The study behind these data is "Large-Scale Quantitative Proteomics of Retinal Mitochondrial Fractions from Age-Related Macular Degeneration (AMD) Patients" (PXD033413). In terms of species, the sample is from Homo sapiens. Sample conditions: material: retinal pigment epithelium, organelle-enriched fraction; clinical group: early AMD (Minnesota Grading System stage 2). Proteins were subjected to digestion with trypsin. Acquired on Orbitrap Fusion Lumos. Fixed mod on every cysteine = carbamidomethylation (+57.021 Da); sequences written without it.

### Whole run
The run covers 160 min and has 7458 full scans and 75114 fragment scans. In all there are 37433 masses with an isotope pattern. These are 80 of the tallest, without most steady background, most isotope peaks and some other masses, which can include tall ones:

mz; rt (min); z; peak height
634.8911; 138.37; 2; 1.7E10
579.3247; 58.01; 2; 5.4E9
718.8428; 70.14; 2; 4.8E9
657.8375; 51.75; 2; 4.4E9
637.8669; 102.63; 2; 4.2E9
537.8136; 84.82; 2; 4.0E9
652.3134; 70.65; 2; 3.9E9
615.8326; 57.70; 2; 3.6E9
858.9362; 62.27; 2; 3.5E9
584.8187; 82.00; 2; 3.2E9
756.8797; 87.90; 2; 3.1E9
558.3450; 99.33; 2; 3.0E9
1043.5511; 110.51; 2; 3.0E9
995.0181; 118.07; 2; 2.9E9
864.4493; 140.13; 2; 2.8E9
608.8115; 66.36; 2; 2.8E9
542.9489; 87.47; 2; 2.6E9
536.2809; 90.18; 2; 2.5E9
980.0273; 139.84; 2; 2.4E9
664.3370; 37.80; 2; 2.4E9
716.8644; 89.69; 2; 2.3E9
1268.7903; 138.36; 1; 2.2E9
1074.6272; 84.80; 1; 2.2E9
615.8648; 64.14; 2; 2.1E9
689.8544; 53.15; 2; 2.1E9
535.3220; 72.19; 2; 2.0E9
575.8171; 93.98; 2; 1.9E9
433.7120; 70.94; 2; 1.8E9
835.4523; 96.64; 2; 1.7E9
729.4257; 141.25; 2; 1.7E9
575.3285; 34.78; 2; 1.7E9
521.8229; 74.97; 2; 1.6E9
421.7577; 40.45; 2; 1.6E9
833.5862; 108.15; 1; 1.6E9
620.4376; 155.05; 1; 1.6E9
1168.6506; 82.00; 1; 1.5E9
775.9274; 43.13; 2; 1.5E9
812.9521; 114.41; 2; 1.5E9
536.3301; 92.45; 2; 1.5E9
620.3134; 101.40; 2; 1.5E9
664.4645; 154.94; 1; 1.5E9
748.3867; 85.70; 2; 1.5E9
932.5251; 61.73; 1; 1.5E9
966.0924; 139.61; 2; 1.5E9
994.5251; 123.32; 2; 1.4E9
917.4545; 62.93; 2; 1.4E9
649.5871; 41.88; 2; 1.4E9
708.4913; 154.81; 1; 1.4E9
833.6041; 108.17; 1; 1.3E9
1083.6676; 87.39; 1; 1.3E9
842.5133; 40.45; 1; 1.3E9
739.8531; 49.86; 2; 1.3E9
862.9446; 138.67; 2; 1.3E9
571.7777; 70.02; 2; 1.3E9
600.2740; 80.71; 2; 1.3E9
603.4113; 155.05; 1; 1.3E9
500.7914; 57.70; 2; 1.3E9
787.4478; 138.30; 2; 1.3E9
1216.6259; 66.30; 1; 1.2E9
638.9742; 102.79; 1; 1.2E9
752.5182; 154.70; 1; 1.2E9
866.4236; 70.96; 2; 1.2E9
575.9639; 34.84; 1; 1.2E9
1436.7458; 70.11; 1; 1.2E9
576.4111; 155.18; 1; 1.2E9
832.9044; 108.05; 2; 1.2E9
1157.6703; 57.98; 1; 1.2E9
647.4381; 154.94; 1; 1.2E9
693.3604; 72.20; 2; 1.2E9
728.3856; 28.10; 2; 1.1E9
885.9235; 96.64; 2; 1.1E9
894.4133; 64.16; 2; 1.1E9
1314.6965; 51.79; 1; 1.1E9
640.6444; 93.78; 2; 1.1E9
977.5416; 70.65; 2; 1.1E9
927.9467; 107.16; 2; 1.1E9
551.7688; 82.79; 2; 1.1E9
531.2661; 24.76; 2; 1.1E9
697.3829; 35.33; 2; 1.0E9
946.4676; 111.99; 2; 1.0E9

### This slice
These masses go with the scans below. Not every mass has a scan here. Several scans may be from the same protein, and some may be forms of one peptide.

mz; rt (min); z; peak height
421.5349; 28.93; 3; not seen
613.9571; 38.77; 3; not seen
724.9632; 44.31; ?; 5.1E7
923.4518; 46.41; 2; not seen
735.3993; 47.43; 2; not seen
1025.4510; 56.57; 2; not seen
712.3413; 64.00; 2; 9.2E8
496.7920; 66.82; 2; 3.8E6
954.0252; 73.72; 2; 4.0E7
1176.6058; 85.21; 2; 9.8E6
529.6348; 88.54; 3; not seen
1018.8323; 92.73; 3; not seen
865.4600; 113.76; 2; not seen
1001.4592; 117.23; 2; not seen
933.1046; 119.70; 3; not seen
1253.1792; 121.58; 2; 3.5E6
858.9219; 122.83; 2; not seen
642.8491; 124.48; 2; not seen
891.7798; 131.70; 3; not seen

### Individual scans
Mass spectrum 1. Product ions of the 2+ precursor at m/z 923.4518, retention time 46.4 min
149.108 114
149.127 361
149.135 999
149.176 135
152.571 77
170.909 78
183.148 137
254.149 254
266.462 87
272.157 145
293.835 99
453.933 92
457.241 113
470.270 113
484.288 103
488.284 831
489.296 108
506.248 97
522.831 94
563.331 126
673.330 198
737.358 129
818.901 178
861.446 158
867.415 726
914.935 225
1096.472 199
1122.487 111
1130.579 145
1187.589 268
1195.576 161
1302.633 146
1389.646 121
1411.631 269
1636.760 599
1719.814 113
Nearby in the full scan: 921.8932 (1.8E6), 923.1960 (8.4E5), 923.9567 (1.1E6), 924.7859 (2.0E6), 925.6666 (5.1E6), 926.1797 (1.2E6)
Call: ASIANSDGPTAGSQTPPFK - probable, 90%
Source protein: Phosphatase and actin regulator 2 (PHACTR2, O75167)
Peak labels:
| m/z | ion |
|---|---|
| 254.149 | b3-H2O |
| 272.157 | b3 |
| 457.241 | b5 |
| 470.270 | y4-H2O |
| 488.284 | y4 |
| 861.446 | y8 |
| 914.935 | prec-NH3²⁺ |
| 1130.579 | y11 |
| 1187.589 | y12 |
| 1302.633 | y13 |
| 1389.646 | y14 |

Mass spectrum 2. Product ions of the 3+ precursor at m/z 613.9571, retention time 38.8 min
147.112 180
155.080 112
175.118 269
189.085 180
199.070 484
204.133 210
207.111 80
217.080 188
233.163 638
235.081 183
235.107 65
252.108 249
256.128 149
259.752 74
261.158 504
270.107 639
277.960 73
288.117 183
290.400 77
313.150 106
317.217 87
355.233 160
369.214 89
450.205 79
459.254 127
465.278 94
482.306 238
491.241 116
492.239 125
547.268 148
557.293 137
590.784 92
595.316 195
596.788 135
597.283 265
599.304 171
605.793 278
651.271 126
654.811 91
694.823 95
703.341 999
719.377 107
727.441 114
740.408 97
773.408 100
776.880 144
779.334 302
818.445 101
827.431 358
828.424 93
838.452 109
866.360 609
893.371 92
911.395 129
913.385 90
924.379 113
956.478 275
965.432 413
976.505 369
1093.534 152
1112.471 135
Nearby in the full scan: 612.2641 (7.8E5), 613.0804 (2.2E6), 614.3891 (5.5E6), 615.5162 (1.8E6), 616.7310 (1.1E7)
Call: DTAFPGASHESSGNPPLR - secure, 99%
Source protein: Rho-related BTB domain-containing protein 3 (RHOBTB3, O94955)
Peak labels:
| m/z | ion |
|---|---|
| 175.118 | y1 |
| 189.085 | a2 |
| 199.070 | b2-H2O |
| 217.080 | b2 |
| 270.107 | b3-H2O |
| 288.117 | b3 |
| 313.150 | internal PGAS |
| 450.205 | internal PGASH |
| 465.278 | y4-NH3 |
| 482.306 | y4 |
| 547.268 | y10²⁺ |
| 590.784 | y11²⁺ |
| 654.811 | y13²⁺ |
| 694.823 | y14-NH3²⁺ |
| 703.341 | y14²⁺ |
| 740.408 | y7 |
| 776.880 | y15²⁺ |
| 827.431 | y8 |
| 866.360 | b9-H2O |
| 956.478 | y9 |
| 1093.534 | y10 |

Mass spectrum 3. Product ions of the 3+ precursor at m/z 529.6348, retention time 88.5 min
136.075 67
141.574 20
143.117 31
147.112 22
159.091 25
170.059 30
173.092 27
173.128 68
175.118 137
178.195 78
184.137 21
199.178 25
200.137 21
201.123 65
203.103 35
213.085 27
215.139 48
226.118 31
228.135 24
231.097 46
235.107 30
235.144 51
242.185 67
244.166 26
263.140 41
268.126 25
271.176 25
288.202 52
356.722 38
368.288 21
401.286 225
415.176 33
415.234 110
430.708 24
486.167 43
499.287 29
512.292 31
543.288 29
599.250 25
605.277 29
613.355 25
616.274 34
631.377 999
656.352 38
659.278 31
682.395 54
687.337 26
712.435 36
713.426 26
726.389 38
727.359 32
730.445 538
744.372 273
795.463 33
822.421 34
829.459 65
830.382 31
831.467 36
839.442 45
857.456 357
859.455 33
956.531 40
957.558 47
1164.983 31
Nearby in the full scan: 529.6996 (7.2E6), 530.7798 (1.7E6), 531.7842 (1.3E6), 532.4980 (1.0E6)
Call: LKQEMGGIVTELIR - secure, 99%
Source protein: CD82 antigen (CD82, P27701)
Peak labels:
| m/z | ion |
|---|---|
| 173.128 | internal VT-CO |
| 175.118 | y1 |
| 201.123 | internal VT |
| 203.103 | internal TE-CO |
| 213.085 | internal TE-H2O |
| 228.135 | internal GGI |
| 231.097 | internal TE |
| 242.185 | b2 |
| 271.176 | y2-NH3 |
| 288.202 | y2 |
| 356.722 | y6-H2O²⁺ |
| 401.286 | y3 |
| 499.287 | b4 |
| 613.355 | y5-H2O |
| 631.377 | y5 |
| 687.337 | b6 |
| 712.435 | y6-H2O |
| 713.426 | y6-NH3 |
| 730.445 | y6 |
| 744.372 | b7 |
| 829.459 | a8 |
| 839.442 | b8-H2O |
| 857.456 | b8 |
| 956.531 | b9 |
| 957.558 | y9 |

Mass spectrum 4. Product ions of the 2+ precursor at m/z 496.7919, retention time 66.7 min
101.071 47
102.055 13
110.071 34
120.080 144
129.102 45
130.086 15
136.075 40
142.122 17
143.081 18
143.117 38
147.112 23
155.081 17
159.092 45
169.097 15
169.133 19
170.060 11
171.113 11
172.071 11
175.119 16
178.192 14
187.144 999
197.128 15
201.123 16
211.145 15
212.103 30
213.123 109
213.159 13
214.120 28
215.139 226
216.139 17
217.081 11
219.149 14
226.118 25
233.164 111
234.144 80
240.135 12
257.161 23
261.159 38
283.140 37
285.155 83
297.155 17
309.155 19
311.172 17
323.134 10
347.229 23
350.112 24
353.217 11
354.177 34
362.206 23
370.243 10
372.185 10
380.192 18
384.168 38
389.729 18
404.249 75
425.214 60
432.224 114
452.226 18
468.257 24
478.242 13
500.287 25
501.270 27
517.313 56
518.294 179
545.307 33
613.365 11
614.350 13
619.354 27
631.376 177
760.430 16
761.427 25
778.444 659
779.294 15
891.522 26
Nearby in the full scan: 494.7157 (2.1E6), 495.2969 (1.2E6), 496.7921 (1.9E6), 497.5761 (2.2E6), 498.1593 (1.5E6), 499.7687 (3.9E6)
Call: TLFINGISK - secure, 99%
Source protein: Mechanosensitive cation channel TMEM63B (TMEM63B, Q5T3F8)
Peak labels:
| m/z | ion |
|---|---|
| 120.080 | F immonium |
| 129.102 | y1-H2O |
| 130.086 | y1-NH3 |
| 143.117 | internal GI-CO |
| 147.112 | y1 |
| 171.113 | internal GI |
| 172.071 | internal NG |
| 187.144 | a2 |
| 197.128 | b2-H2O |
| 201.123 | internal IS |
| 215.139 | b2 |
| 233.164 | internal LF-CO |
| 234.144 | y2 |
| 261.159 | internal LF |
| 285.155 | internal ING |
| 347.229 | y3 |
| 362.206 | b3 |
| 372.185 | internal NGIS |
| 389.729 | y7²⁺ |
| 404.249 | y4 |
| 432.224 | internal FING |
| 500.287 | y5-H2O |
| 501.270 | y5-NH3 |
| 518.294 | y5 |
| 613.365 | y6-H2O |
| 614.350 | y6-NH3 |
| 631.376 | y6 |
| 760.430 | y7-H2O |
| 778.444 | y7 |
| 891.522 | y8 |

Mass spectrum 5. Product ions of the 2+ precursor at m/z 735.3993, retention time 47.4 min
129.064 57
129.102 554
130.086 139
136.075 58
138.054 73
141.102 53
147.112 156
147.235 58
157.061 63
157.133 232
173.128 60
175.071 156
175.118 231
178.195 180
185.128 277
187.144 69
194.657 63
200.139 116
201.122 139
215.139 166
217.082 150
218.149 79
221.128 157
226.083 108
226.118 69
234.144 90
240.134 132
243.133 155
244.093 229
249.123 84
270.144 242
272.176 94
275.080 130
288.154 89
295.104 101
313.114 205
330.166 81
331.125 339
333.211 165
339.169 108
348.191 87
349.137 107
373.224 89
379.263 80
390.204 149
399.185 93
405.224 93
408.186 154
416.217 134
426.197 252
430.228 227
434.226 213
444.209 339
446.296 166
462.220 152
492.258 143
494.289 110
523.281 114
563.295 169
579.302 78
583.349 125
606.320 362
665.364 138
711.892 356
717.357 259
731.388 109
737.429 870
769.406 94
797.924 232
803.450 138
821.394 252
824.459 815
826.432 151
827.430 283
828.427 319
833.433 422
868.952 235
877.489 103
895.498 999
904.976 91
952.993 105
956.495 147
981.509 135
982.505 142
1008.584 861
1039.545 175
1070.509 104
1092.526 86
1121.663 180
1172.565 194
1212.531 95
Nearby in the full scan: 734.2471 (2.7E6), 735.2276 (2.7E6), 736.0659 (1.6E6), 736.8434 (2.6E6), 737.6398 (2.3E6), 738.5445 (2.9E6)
Call: SSSSLLASPGHISVK - secure, 99%
Source protein: Extended synaptotagmin-2 (ESYT2, A0FGR8)
Peak labels:
| m/z | ion |
|---|---|
| 129.102 | y1-H2O |
| 130.086 | y1-NH3 |
| 147.112 | y1 |
| 157.061 | b2-H2O |
| 175.071 | b2 |
| 244.093 | b3-H2O |
| 270.144 | internal SSL-H2O |
| 288.154 | internal SSL |
| 331.125 | b4-H2O |
| 333.211 | y3 |
| 349.137 | b4 |
| 405.224 | internal PGHI |
| 434.226 | a5 |
| 444.209 | b5-H2O |
| 446.296 | y4 |
| 462.220 | b5 |
| 492.258 | internal PGHIS |
| 583.349 | y5 |
| 737.429 | y7 |
| 824.459 | y8 |
| 877.489 | y9-H2O |
| 895.498 | y9 |
| 1008.584 | y10 |
| 1121.663 | y11 |

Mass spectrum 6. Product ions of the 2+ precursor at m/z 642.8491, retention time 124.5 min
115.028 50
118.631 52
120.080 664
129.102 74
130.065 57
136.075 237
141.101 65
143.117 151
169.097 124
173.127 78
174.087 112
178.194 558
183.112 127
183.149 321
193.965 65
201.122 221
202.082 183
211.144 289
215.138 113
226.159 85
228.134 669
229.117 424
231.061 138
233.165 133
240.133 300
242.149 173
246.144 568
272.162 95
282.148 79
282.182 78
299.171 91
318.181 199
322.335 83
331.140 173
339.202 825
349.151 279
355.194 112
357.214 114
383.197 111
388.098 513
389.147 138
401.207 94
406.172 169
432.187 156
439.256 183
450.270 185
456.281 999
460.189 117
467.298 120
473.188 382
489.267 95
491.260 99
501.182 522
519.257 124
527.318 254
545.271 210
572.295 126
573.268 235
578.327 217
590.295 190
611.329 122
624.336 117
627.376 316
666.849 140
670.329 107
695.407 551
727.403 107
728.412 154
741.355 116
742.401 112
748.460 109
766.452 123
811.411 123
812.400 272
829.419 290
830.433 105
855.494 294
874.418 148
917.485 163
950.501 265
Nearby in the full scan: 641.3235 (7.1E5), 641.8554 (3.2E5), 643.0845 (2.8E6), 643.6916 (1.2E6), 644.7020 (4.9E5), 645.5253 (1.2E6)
Call: NSFGLAPAAPLQV - secure, 99%
Source protein: AP-1 complex subunit beta-1 (AP1B1, Q10567)
Peak labels:
| m/z | ion |
|---|---|
| 120.080 | F immonium |
| 174.087 | a2 |
| 202.082 | b2 |
| 228.134 | y2-H2O |
| 229.117 | y2-NH3 |
| 240.133 | internal APA |
| 242.149 | internal GLA |
| 246.144 | y2 |
| 282.182 | internal LAP |
| 318.181 | internal FGL |
| 331.140 | b3-H2O |
| 339.202 | internal PLQ |
| 349.151 | b3 |
| 389.147 | b4-NH3 |
| 406.172 | b4 |
| 439.256 | y4-NH3 |
| 450.270 | internal PAAPL |
| 456.281 | y4 |
| 491.260 | a5 |
| 519.257 | b5 |
| 527.318 | y5 |
| 573.268 | b6-NH3 |
| 578.327 | internal PAAPLQ |
| 590.295 | b6 |
| 695.407 | y7 |
| 741.355 | b8-NH3 |
| 766.452 | y8 |
| 811.411 | b9-H2O |
| 812.400 | b9-NH3 |
| 829.419 | b9 |

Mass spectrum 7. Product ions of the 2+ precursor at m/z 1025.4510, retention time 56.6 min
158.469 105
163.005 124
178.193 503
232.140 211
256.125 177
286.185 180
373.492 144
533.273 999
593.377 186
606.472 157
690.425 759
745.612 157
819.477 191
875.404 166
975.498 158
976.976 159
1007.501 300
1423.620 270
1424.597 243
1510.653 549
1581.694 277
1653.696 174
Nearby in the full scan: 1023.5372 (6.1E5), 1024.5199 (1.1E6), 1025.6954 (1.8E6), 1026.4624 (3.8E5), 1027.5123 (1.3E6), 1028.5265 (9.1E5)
Call: GDQPAASGDSDDDEPPPLPR[Methyl] - uncertain, 40%
Source protein: Membrane-associated progesterone receptor component 1 (PGRMC1, O00264), if the peptide is right
Peak labels:
| m/z | ion |
|---|---|
| 286.185 | y2 |
| 593.377 | y5 |
| 690.425 | y6 |
| 819.477 | y7 |
| 875.404 | y17²⁺ |
| 1423.620 | y13 |
| 1510.653 | y14 |
| 1581.694 | y15 |

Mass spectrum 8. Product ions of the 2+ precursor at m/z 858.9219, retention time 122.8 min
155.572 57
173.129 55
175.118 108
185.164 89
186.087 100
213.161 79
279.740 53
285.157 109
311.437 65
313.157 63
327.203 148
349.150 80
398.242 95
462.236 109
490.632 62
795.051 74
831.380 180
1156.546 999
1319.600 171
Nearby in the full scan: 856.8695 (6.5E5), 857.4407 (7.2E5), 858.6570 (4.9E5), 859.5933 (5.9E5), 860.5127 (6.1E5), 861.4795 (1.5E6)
Call: LVNAYPLDMSQYFR - probable, 90%
Source protein: Carnitine O-palmitoyltransferase 2, mitochondrial (CPT2, P23786)
Peak labels:
| m/z | ion |
|---|---|
| 175.118 | y1 |
| 185.164 | a2 |
| 186.087 | internal NA |
| 213.161 | b2 |
| 285.157 | internal VNA |
| 327.203 | b3 |
| 349.150 | internal NAY |
| 398.242 | b4 |
| 831.380 | y6 |
| 1156.546 | y9 |
| 1319.600 | y10 |

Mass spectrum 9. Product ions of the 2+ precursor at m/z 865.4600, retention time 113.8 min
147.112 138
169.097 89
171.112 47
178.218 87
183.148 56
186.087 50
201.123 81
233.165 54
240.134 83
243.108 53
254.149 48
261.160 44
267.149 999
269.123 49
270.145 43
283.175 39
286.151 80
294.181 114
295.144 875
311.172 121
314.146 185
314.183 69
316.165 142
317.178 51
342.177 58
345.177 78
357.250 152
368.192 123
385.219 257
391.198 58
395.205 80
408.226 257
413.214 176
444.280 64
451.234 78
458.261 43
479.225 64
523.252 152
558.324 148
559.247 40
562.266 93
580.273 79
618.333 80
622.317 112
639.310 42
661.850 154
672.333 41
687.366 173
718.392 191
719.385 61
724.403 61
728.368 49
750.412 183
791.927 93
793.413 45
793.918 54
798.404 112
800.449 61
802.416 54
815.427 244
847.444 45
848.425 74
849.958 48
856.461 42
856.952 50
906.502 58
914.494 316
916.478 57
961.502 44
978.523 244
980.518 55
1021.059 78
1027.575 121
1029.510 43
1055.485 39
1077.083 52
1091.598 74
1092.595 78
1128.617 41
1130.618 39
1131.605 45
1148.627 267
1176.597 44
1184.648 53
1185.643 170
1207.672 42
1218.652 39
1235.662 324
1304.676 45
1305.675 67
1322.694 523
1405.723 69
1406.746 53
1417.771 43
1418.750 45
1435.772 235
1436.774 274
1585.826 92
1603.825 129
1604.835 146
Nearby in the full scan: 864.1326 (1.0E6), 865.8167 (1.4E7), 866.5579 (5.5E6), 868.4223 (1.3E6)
Call: FFLSSGLIDKVDNFK - secure, 99%
Source protein: Transmembrane protein 43 (TMEM43, Q9BTV4)
Peak labels:
| m/z | ion |
|---|---|
| 147.112 | y1 |
| 171.112 | internal GL |
| 201.123 | internal LS |
| 233.165 | internal FL-CO |
| 261.160 | internal FL |
| 267.149 | a2 |
| 294.181 | y2 |
| 295.144 | b2 |
| 345.177 | internal LSSG |
| 391.198 | y3-NH3 |
| 408.226 | b3 |
| 523.252 | y4 |
| 618.333 | y11²⁺ |
| 622.317 | y5 |
| 639.310 | b6 |
| 661.850 | b12²⁺ |
| 718.392 | y13²⁺ |
| 750.412 | y6 |
| 791.927 | y14²⁺ |
| 856.461 | prec-H2O²⁺ |
| 856.952 | prec-NH3²⁺ |
| 961.502 | y8-NH3 |
| 978.523 | y8 |
| 1091.598 | y9 |
| 1092.595 | y9 iso1 |
| 1130.618 | y10-H2O |
| 1131.605 | y10-NH3 |
| 1148.627 | y10 |
| 1207.672 | b11 |
| 1235.662 | y11 |
| 1304.676 | b12-H2O |
| 1305.675 | b12-NH3 |
| 1322.694 | b12 |
| 1417.771 | y13-H2O |
| 1435.772 | y13 |
| 1436.774 | y13 iso1 |
Probable co-eluting peptide: AGGAGVPAFYTPTGYGTLVQEGGSPIK (3+, m/z 865.77): b3 186.087, b5 314.146, y3 357.250, b6 413.214, y4 444.280, y6 558.324, y7 687.366, b9 728.368, y8 815.427, y9 914.494, y10 1027.575, y11 1128.617, y12 1185.643, y14 1405.723, y16 1603.825

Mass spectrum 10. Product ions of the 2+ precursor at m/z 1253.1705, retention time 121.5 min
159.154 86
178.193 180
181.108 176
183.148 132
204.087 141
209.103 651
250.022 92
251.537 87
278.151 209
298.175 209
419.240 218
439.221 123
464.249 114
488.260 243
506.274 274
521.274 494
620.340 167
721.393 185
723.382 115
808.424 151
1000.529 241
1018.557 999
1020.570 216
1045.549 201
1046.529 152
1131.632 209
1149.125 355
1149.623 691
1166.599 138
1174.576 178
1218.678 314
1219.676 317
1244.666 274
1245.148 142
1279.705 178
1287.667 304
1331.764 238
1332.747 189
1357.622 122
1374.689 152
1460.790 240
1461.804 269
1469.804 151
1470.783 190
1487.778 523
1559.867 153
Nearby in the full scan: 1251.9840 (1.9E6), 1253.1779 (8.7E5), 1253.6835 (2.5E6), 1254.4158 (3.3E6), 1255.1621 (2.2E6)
Call: HAPLSPNQTVEISLPLSTVGSVMK - secure, 99%
Source protein: AP-1 complex subunit beta-1 (AP1B1, Q10567)
Peak labels:
| m/z | ion |
|---|---|
| 181.108 | a2 |
| 209.103 | b2 |
| 278.151 | y2 |
| 298.175 | internal PLS |
| 419.240 | b4 |
| 464.249 | y4 |
| 488.260 | b5-H2O |
| 506.274 | b5 |
| 521.274 | y5 |
| 620.340 | y6 |
| 721.393 | y7 |
| 808.424 | y8 |
| 1000.529 | y19²⁺ |
| 1018.557 | y10 |
| 1045.549 | b10 |
| 1131.632 | y11 |
| 1149.125 | y22²⁺ |
| 1149.623 | y22²⁺ iso1 |
| 1174.576 | b11 |
| 1218.678 | y12 |
| 1219.676 | y12 iso1 |
| 1244.666 | prec-NH3²⁺ |
| 1287.667 | b12 |
| 1331.764 | y13 |
| 1374.689 | b13 |
| 1460.790 | y14 |
| 1461.804 | y14 iso1 |
| 1470.783 | b14-NH3 |
| 1487.778 | b14 |
| 1559.867 | y15 |

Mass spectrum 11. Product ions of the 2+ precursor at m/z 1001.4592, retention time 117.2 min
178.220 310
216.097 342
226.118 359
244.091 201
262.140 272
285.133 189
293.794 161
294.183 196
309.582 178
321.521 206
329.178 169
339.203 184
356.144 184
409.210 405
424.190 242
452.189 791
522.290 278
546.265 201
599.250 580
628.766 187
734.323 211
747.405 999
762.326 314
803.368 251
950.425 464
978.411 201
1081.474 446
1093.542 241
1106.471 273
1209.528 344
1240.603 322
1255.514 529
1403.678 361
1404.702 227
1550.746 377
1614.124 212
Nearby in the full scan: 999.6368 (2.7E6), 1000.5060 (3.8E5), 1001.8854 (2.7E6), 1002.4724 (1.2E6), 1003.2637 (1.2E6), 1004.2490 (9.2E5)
Call: DQAHFYFSQMPQIFDK - secure, 99%
Source protein: Cdc42-interacting protein 4 (TRIP10, Q15642)
Peak labels:
| m/z | ion |
|---|---|
| 216.097 | a2 |
| 226.118 | internal PQ |
| 244.091 | b2 |
| 262.140 | y2 |
| 285.133 | internal HF |
| 339.203 | internal PQI |
| 409.210 | y3 |
| 452.189 | b4 |
| 522.290 | y4 |
| 599.250 | b5 |
| 734.323 | a6 |
| 747.405 | y6 |
| 762.326 | b6 |
| 978.411 | b8-H2O |
| 1093.542 | y9 |
| 1106.471 | b9-H2O |
| 1240.603 | y10 |
| 1255.514 | b10 |
| 1403.678 | y11 |
| 1550.746 | y12 |
Probable co-eluting peptide: ILAETQPELGTWGDGKGEDELSPEEIQMFEQENQR (4+, m/z 1001.72): y4 546.265, y6 803.368, y8 1081.474, y9 1209.528

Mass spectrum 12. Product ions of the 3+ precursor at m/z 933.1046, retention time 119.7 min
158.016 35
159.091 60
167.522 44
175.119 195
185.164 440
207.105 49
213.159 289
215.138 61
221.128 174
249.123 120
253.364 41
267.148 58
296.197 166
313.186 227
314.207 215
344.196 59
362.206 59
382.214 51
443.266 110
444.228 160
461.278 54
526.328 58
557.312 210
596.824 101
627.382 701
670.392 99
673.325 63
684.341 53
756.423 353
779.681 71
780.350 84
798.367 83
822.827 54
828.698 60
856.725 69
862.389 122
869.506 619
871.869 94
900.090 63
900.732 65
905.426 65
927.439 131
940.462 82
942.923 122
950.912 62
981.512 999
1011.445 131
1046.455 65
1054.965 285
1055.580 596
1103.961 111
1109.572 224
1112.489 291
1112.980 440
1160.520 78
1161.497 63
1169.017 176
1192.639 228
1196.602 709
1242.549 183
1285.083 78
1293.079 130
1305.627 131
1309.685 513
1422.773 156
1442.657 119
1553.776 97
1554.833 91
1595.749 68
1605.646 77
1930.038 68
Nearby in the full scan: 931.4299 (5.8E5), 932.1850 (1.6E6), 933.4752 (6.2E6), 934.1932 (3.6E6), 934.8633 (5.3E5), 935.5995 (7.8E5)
Call: VLTFLDSHCECNEHWLEPLLER - secure, 99%
Source protein: Polypeptide N-acetylgalactosaminyltransferase 2 (GALNT2, Q10471)
Peak labels:
| m/z | ion |
|---|---|
| 159.091 | W immonium |
| 175.119 | y1 |
| 185.164 | a2 |
| 213.159 | b2 |
| 215.138 | internal LT |
| 221.128 | internal TF-CO |
| 249.123 | internal TF |
| 296.197 | b3-H2O |
| 314.207 | b3 |
| 344.196 | internal LTF-H2O |
| 362.206 | internal LTF |
| 443.266 | b4-H2O |
| 461.278 | b4 |
| 596.824 | y9²⁺ |
| 627.382 | y5 |
| 756.423 | y6 |
| 862.389 | y20³⁺ |
| 869.506 | y7 |
| 871.869 | b14²⁺ |
| 927.439 | prec-NH3³⁺ |
| 942.923 | y14²⁺ |
| 1011.445 | y15²⁺ |
| 1046.455 | y16-NH3²⁺ |
| 1054.965 | y16²⁺ |
| 1055.580 | y8 |
| 1103.961 | y17-NH3²⁺ |
| 1112.489 | y17²⁺ |
| 1112.980 | y17²⁺ iso1 |
| 1160.520 | y18-NH3²⁺ |
| 1169.017 | y18²⁺ |
| 1192.639 | y9 |
| 1242.549 | y19²⁺ |
| 1293.079 | y20²⁺ |
| 1595.749 | y12 |
| 1605.646 | b13 |

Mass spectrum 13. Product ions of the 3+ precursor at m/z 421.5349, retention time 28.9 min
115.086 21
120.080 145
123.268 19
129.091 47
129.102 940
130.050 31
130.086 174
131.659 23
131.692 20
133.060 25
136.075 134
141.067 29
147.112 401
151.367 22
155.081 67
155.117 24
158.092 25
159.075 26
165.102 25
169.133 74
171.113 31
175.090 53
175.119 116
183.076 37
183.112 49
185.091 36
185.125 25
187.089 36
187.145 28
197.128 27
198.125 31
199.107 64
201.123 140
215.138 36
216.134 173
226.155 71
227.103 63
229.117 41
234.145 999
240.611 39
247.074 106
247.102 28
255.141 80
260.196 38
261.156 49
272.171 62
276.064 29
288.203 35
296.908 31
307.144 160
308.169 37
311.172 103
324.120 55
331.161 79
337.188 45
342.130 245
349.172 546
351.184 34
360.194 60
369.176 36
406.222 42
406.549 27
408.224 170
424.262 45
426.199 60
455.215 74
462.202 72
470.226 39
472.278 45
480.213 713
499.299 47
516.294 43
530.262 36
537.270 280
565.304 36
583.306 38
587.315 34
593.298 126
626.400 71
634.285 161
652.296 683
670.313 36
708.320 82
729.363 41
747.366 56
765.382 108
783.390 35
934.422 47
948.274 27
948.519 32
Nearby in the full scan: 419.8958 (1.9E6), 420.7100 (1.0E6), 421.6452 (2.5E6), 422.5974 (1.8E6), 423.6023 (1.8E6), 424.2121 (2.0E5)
Call: EAKPEDLMDSK - secure, 98%
Source protein: Vesicle-associated membrane protein-associated protein B/C (VAPB, O95292)
Peak labels:
| m/z | ion |
|---|---|
| 129.102 | y1-H2O |
| 130.086 | y1-NH3 |
| 147.112 | y1 |
| 175.090 | y3²⁺ |
| 183.076 | b2-H2O |
| 199.107 | internal PE-CO |
| 201.123 | internal DL-CO |
| 216.134 | y2-H2O |
| 226.155 | internal KP |
| 227.103 | internal PE |
| 229.117 | internal DL |
| 234.145 | y2 |
| 240.611 | y4²⁺ |
| 247.074 | internal MD |
| 311.172 | b3-H2O |
| 324.120 | internal PED-H2O |
| 331.161 | y3-H2O |
| 342.130 | internal PED |
| 349.172 | y3 |
| 408.224 | b4-H2O |
| 455.215 | internal PEDL |
| 462.202 | y4-H2O |
| 470.226 | internal KPED |
| 480.213 | y4 |
| 537.270 | b5-H2O |
| 593.298 | y5 |
| 652.296 | b6-H2O |
| 670.313 | b6 |
| 708.320 | y6 |
| 765.382 | b7-H2O |
| 783.390 | b7 |
| 934.422 | y8 |

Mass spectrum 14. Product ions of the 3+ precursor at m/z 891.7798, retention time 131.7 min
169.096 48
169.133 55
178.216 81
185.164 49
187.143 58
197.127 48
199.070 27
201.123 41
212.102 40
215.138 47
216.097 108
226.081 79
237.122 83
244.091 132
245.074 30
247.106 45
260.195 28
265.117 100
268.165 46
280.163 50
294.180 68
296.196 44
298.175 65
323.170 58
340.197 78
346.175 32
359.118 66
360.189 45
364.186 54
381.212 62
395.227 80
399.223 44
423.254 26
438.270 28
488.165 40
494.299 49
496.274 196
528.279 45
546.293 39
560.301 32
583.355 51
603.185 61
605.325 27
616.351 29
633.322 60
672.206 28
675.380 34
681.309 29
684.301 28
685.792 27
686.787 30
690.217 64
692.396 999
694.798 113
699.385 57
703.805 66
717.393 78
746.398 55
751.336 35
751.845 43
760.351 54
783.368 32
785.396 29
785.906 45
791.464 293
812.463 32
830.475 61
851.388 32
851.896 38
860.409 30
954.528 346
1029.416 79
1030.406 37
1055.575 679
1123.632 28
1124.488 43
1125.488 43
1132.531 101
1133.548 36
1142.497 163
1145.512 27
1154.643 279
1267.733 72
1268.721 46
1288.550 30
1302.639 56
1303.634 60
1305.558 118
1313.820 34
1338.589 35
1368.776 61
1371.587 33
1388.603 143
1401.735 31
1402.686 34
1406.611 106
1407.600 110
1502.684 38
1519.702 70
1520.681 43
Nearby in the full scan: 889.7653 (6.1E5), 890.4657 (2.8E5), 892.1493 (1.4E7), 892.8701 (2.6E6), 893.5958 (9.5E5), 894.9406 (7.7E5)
Call: NEDEDSPNKLYTLVTYVPVTTFK - secure, 99%
Source protein: Large ribosomal subunit protein eL31 (RPL31, P62899)
Peak labels:
| m/z | ion |
|---|---|
| 169.133 | internal VP-CO |
| 187.143 | internal TL-CO |
| 197.127 | internal VP |
| 201.123 | internal VT |
| 212.102 | internal PN |
| 215.138 | internal TL |
| 216.097 | a2 |
| 226.081 | b2-H2O |
| 237.122 | internal YT-CO |
| 244.091 | b2 |
| 245.074 | internal ED |
| 247.106 | internal YT-H2O |
| 265.117 | internal YT |
| 294.180 | y2 |
| 296.196 | internal VPV |
| 298.175 | y5²⁺ |
| 340.197 | internal PNK |
| 346.175 | internal VTY-H2O |
| 359.118 | b3 |
| 360.189 | internal YVP |
| 364.186 | internal VTY |
| 395.227 | y3 |
| 399.223 | internal PVTT |
| 488.165 | b4 |
| 496.274 | y4 |
| 546.293 | internal PVTTF |
| 603.185 | b5 |
| 672.206 | b6-H2O |
| 675.380 | y6-NH3 |
| 690.217 | b6 |
| 692.396 | y6 |
| 694.798 | b12-H2O²⁺ |
| 703.805 | b12²⁺ |
| 717.393 | internal PNKLYT |
| 751.336 | b13-H2O²⁺ |
| 751.845 | b13-NH3²⁺ |
| 760.351 | b13²⁺ |
| 791.464 | y7 |
| 851.388 | b15-H2O²⁺ |
| 851.896 | b15-NH3²⁺ |
| 860.409 | b15²⁺ |
| 954.528 | y8 |
| 1029.416 | b9 |
| 1055.575 | y9 |
| 1124.488 | b10-H2O |
| 1125.488 | b10-H2O iso1 |
| 1142.497 | b10 |
| 1154.643 | y10 |
| 1267.733 | y11 |
| 1288.550 | b11-NH3 |
| 1305.558 | b11 |
| 1368.776 | y12 |
| 1388.603 | b12-H2O |
| 1406.611 | b12 |
| 1502.684 | b13-NH3 |
| 1519.702 | b13 |

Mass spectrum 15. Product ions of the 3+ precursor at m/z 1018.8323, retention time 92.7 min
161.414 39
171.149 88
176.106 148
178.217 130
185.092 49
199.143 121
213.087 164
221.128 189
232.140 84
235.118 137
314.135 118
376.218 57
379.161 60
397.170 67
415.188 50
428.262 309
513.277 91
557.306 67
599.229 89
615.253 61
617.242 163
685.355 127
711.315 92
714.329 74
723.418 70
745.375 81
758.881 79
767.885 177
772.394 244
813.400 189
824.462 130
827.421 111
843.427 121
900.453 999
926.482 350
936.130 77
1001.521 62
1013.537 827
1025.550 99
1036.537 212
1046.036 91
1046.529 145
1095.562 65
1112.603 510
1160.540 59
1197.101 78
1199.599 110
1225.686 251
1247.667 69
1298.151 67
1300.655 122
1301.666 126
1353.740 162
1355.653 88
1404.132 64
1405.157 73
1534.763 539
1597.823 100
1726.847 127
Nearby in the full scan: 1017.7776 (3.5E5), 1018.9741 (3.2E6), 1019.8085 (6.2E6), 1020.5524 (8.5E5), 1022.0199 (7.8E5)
Call: FTPDTTSDVAAGMLIPHTYPDTPIHTQK - probable, 90%
Source protein: D-aspartate oxidase (DDO, Q99489)
Peak labels:
| m/z | ion |
|---|---|
| 221.128 | a2 |
| 314.135 | internal TPD |
| 376.218 | y3 |
| 513.277 | y4 |
| 617.242 | internal PDTTSD |
| 723.418 | y6 |
| 758.881 | y13-H2O²⁺ |
| 767.885 | y13²⁺ |
| 824.462 | y7 |
| 936.130 | y26³⁺ |
| 1001.521 | y18-H2O²⁺ |
| 1036.537 | y9 |
| 1046.036 | y19²⁺ |
| 1046.529 | y19²⁺ iso1 |
| 1095.562 | y20²⁺ |
| 1199.599 | y10 |
| 1300.655 | y11 |
| 1301.666 | y11 iso1 |
| 1534.763 | y13 |
Probable co-eluting peptide: VVIEDEQLVLGASQEPVGR (2+, m/z 1019.54): b2 199.143, y2 232.140, y4 428.262, y5 557.306, y7 772.394, b7 813.400, y8 843.427, y9 900.453, b8 926.482, y10 1013.537, b9 1025.550, y11 1112.603, y12 1225.686, y13 1353.740, y15 1597.823, y16 1726.847

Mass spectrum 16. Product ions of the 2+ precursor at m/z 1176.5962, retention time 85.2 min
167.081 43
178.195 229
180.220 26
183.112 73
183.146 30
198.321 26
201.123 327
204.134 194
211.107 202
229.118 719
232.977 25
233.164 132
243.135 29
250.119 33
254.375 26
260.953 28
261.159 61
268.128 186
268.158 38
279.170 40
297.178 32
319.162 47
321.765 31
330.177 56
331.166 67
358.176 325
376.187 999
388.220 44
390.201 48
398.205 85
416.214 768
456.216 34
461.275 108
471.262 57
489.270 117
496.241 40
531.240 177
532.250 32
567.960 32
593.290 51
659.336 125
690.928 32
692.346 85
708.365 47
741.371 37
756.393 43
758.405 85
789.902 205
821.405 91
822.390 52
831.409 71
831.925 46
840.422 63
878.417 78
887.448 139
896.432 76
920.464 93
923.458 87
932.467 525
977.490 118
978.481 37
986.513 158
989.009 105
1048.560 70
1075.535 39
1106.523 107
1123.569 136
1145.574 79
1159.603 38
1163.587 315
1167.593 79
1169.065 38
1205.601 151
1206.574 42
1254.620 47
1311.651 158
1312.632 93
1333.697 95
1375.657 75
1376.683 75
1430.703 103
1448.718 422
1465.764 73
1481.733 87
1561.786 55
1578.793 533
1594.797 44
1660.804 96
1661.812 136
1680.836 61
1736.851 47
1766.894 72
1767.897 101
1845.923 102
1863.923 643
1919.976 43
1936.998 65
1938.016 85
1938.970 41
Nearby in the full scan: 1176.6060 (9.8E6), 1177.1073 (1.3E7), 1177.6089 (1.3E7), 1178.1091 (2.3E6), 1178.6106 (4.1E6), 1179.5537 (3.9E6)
Call: EVFLPSTPGLGMHVEVKDPDGK - secure, 99%
Source protein: Transmembrane emp24 domain-containing protein 4 (TMED4, Q7Z7H5)
Peak labels:
| m/z | ion |
|---|---|
| 201.123 | a2 |
| 204.134 | y2 |
| 211.107 | b2-H2O |
| 229.118 | b2 |
| 233.164 | internal FL-CO |
| 261.159 | internal FL |
| 319.162 | y3 |
| 358.176 | b3-H2O |
| 376.187 | b3 |
| 398.205 | y4-H2O |
| 416.214 | y4 |
| 461.275 | a4 |
| 471.262 | b4-H2O |
| 489.270 | b4 |
| 531.240 | y5 |
| 593.290 | internal PGLGMH |
| 659.336 | y6 |
| 741.371 | y14²⁺ |
| 756.393 | b7-H2O |
| 758.405 | y7 |
| 789.902 | y15²⁺ |
| 831.409 | y16-H2O²⁺ |
| 840.422 | y16²⁺ |
| 887.448 | y8 |
| 923.458 | y18-H2O²⁺ |
| 932.467 | y18²⁺ |
| 986.513 | y9 |
| 989.009 | y19²⁺ |
| 1123.569 | y10 |
| 1167.593 | prec-H2O²⁺ |
| 1254.620 | y11 |
| 1311.651 | y12 |
| 1465.764 | b14 |
| 1481.733 | y14 |
| 1561.786 | y15-NH3 |
| 1578.793 | y15 |
| 1594.797 | b15 |
| 1661.812 | y16-H2O |
| 1766.894 | y17 |
| 1767.897 | y17 iso1 |
| 1845.923 | y18-H2O |
| 1863.923 | y18 |
| 1919.976 | b18-NH3 |
| 1936.998 | b18 |
| 1938.016 | b18 iso1 |

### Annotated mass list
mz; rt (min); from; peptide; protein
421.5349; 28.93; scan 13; EAKPEDLMDSK; VAPB
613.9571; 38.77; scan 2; DTAFPGASHESSGNPPLR; RHOBTB3
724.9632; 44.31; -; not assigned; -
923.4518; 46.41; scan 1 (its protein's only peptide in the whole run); ASIANSDGPTAGSQTPPFK; PHACTR2 (rests on one peptide)
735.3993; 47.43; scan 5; SSSSLLASPGHISVK; ESYT2
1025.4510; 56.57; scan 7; GDQPAASGDSDDDEPPPLPR[Methyl] (only a guess); PGRMC1, if the peptide is right
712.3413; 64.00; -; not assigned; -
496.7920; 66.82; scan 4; TLFINGISK; TMEM63B
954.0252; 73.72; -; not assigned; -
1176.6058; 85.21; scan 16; EVFLPSTPGLGMHVEVKDPDGK; TMED4
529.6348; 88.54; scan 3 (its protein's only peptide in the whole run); LKQEMGGIVTELIR; CD82 (rests on one peptide)
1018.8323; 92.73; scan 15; FTPDTTSDVAAGMLIPHTYPDTPIHTQK; DDO
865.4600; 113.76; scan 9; FFLSSGLIDKVDNFK; TMEM43
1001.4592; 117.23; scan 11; DQAHFYFSQMPQIFDK; TRIP10
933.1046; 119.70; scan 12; VLTFLDSHCECNEHWLEPLLER; GALNT2
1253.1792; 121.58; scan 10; HAPLSPNQTVEISLPLSTVGSVMK; AP1B1
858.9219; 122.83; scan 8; LVNAYPLDMSQYFR; CPT2
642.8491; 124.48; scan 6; NSFGLAPAAPLQV; AP1B1
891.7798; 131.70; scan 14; NEDEDSPNKLYTLVTYVPVTTFK; RPL31

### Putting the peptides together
- Scans 6 and 10: 2 peptides of AP-1 complex subunit beta-1 (AP1B1, Q10567). These scans cover residues 769-805 of its 949 residues.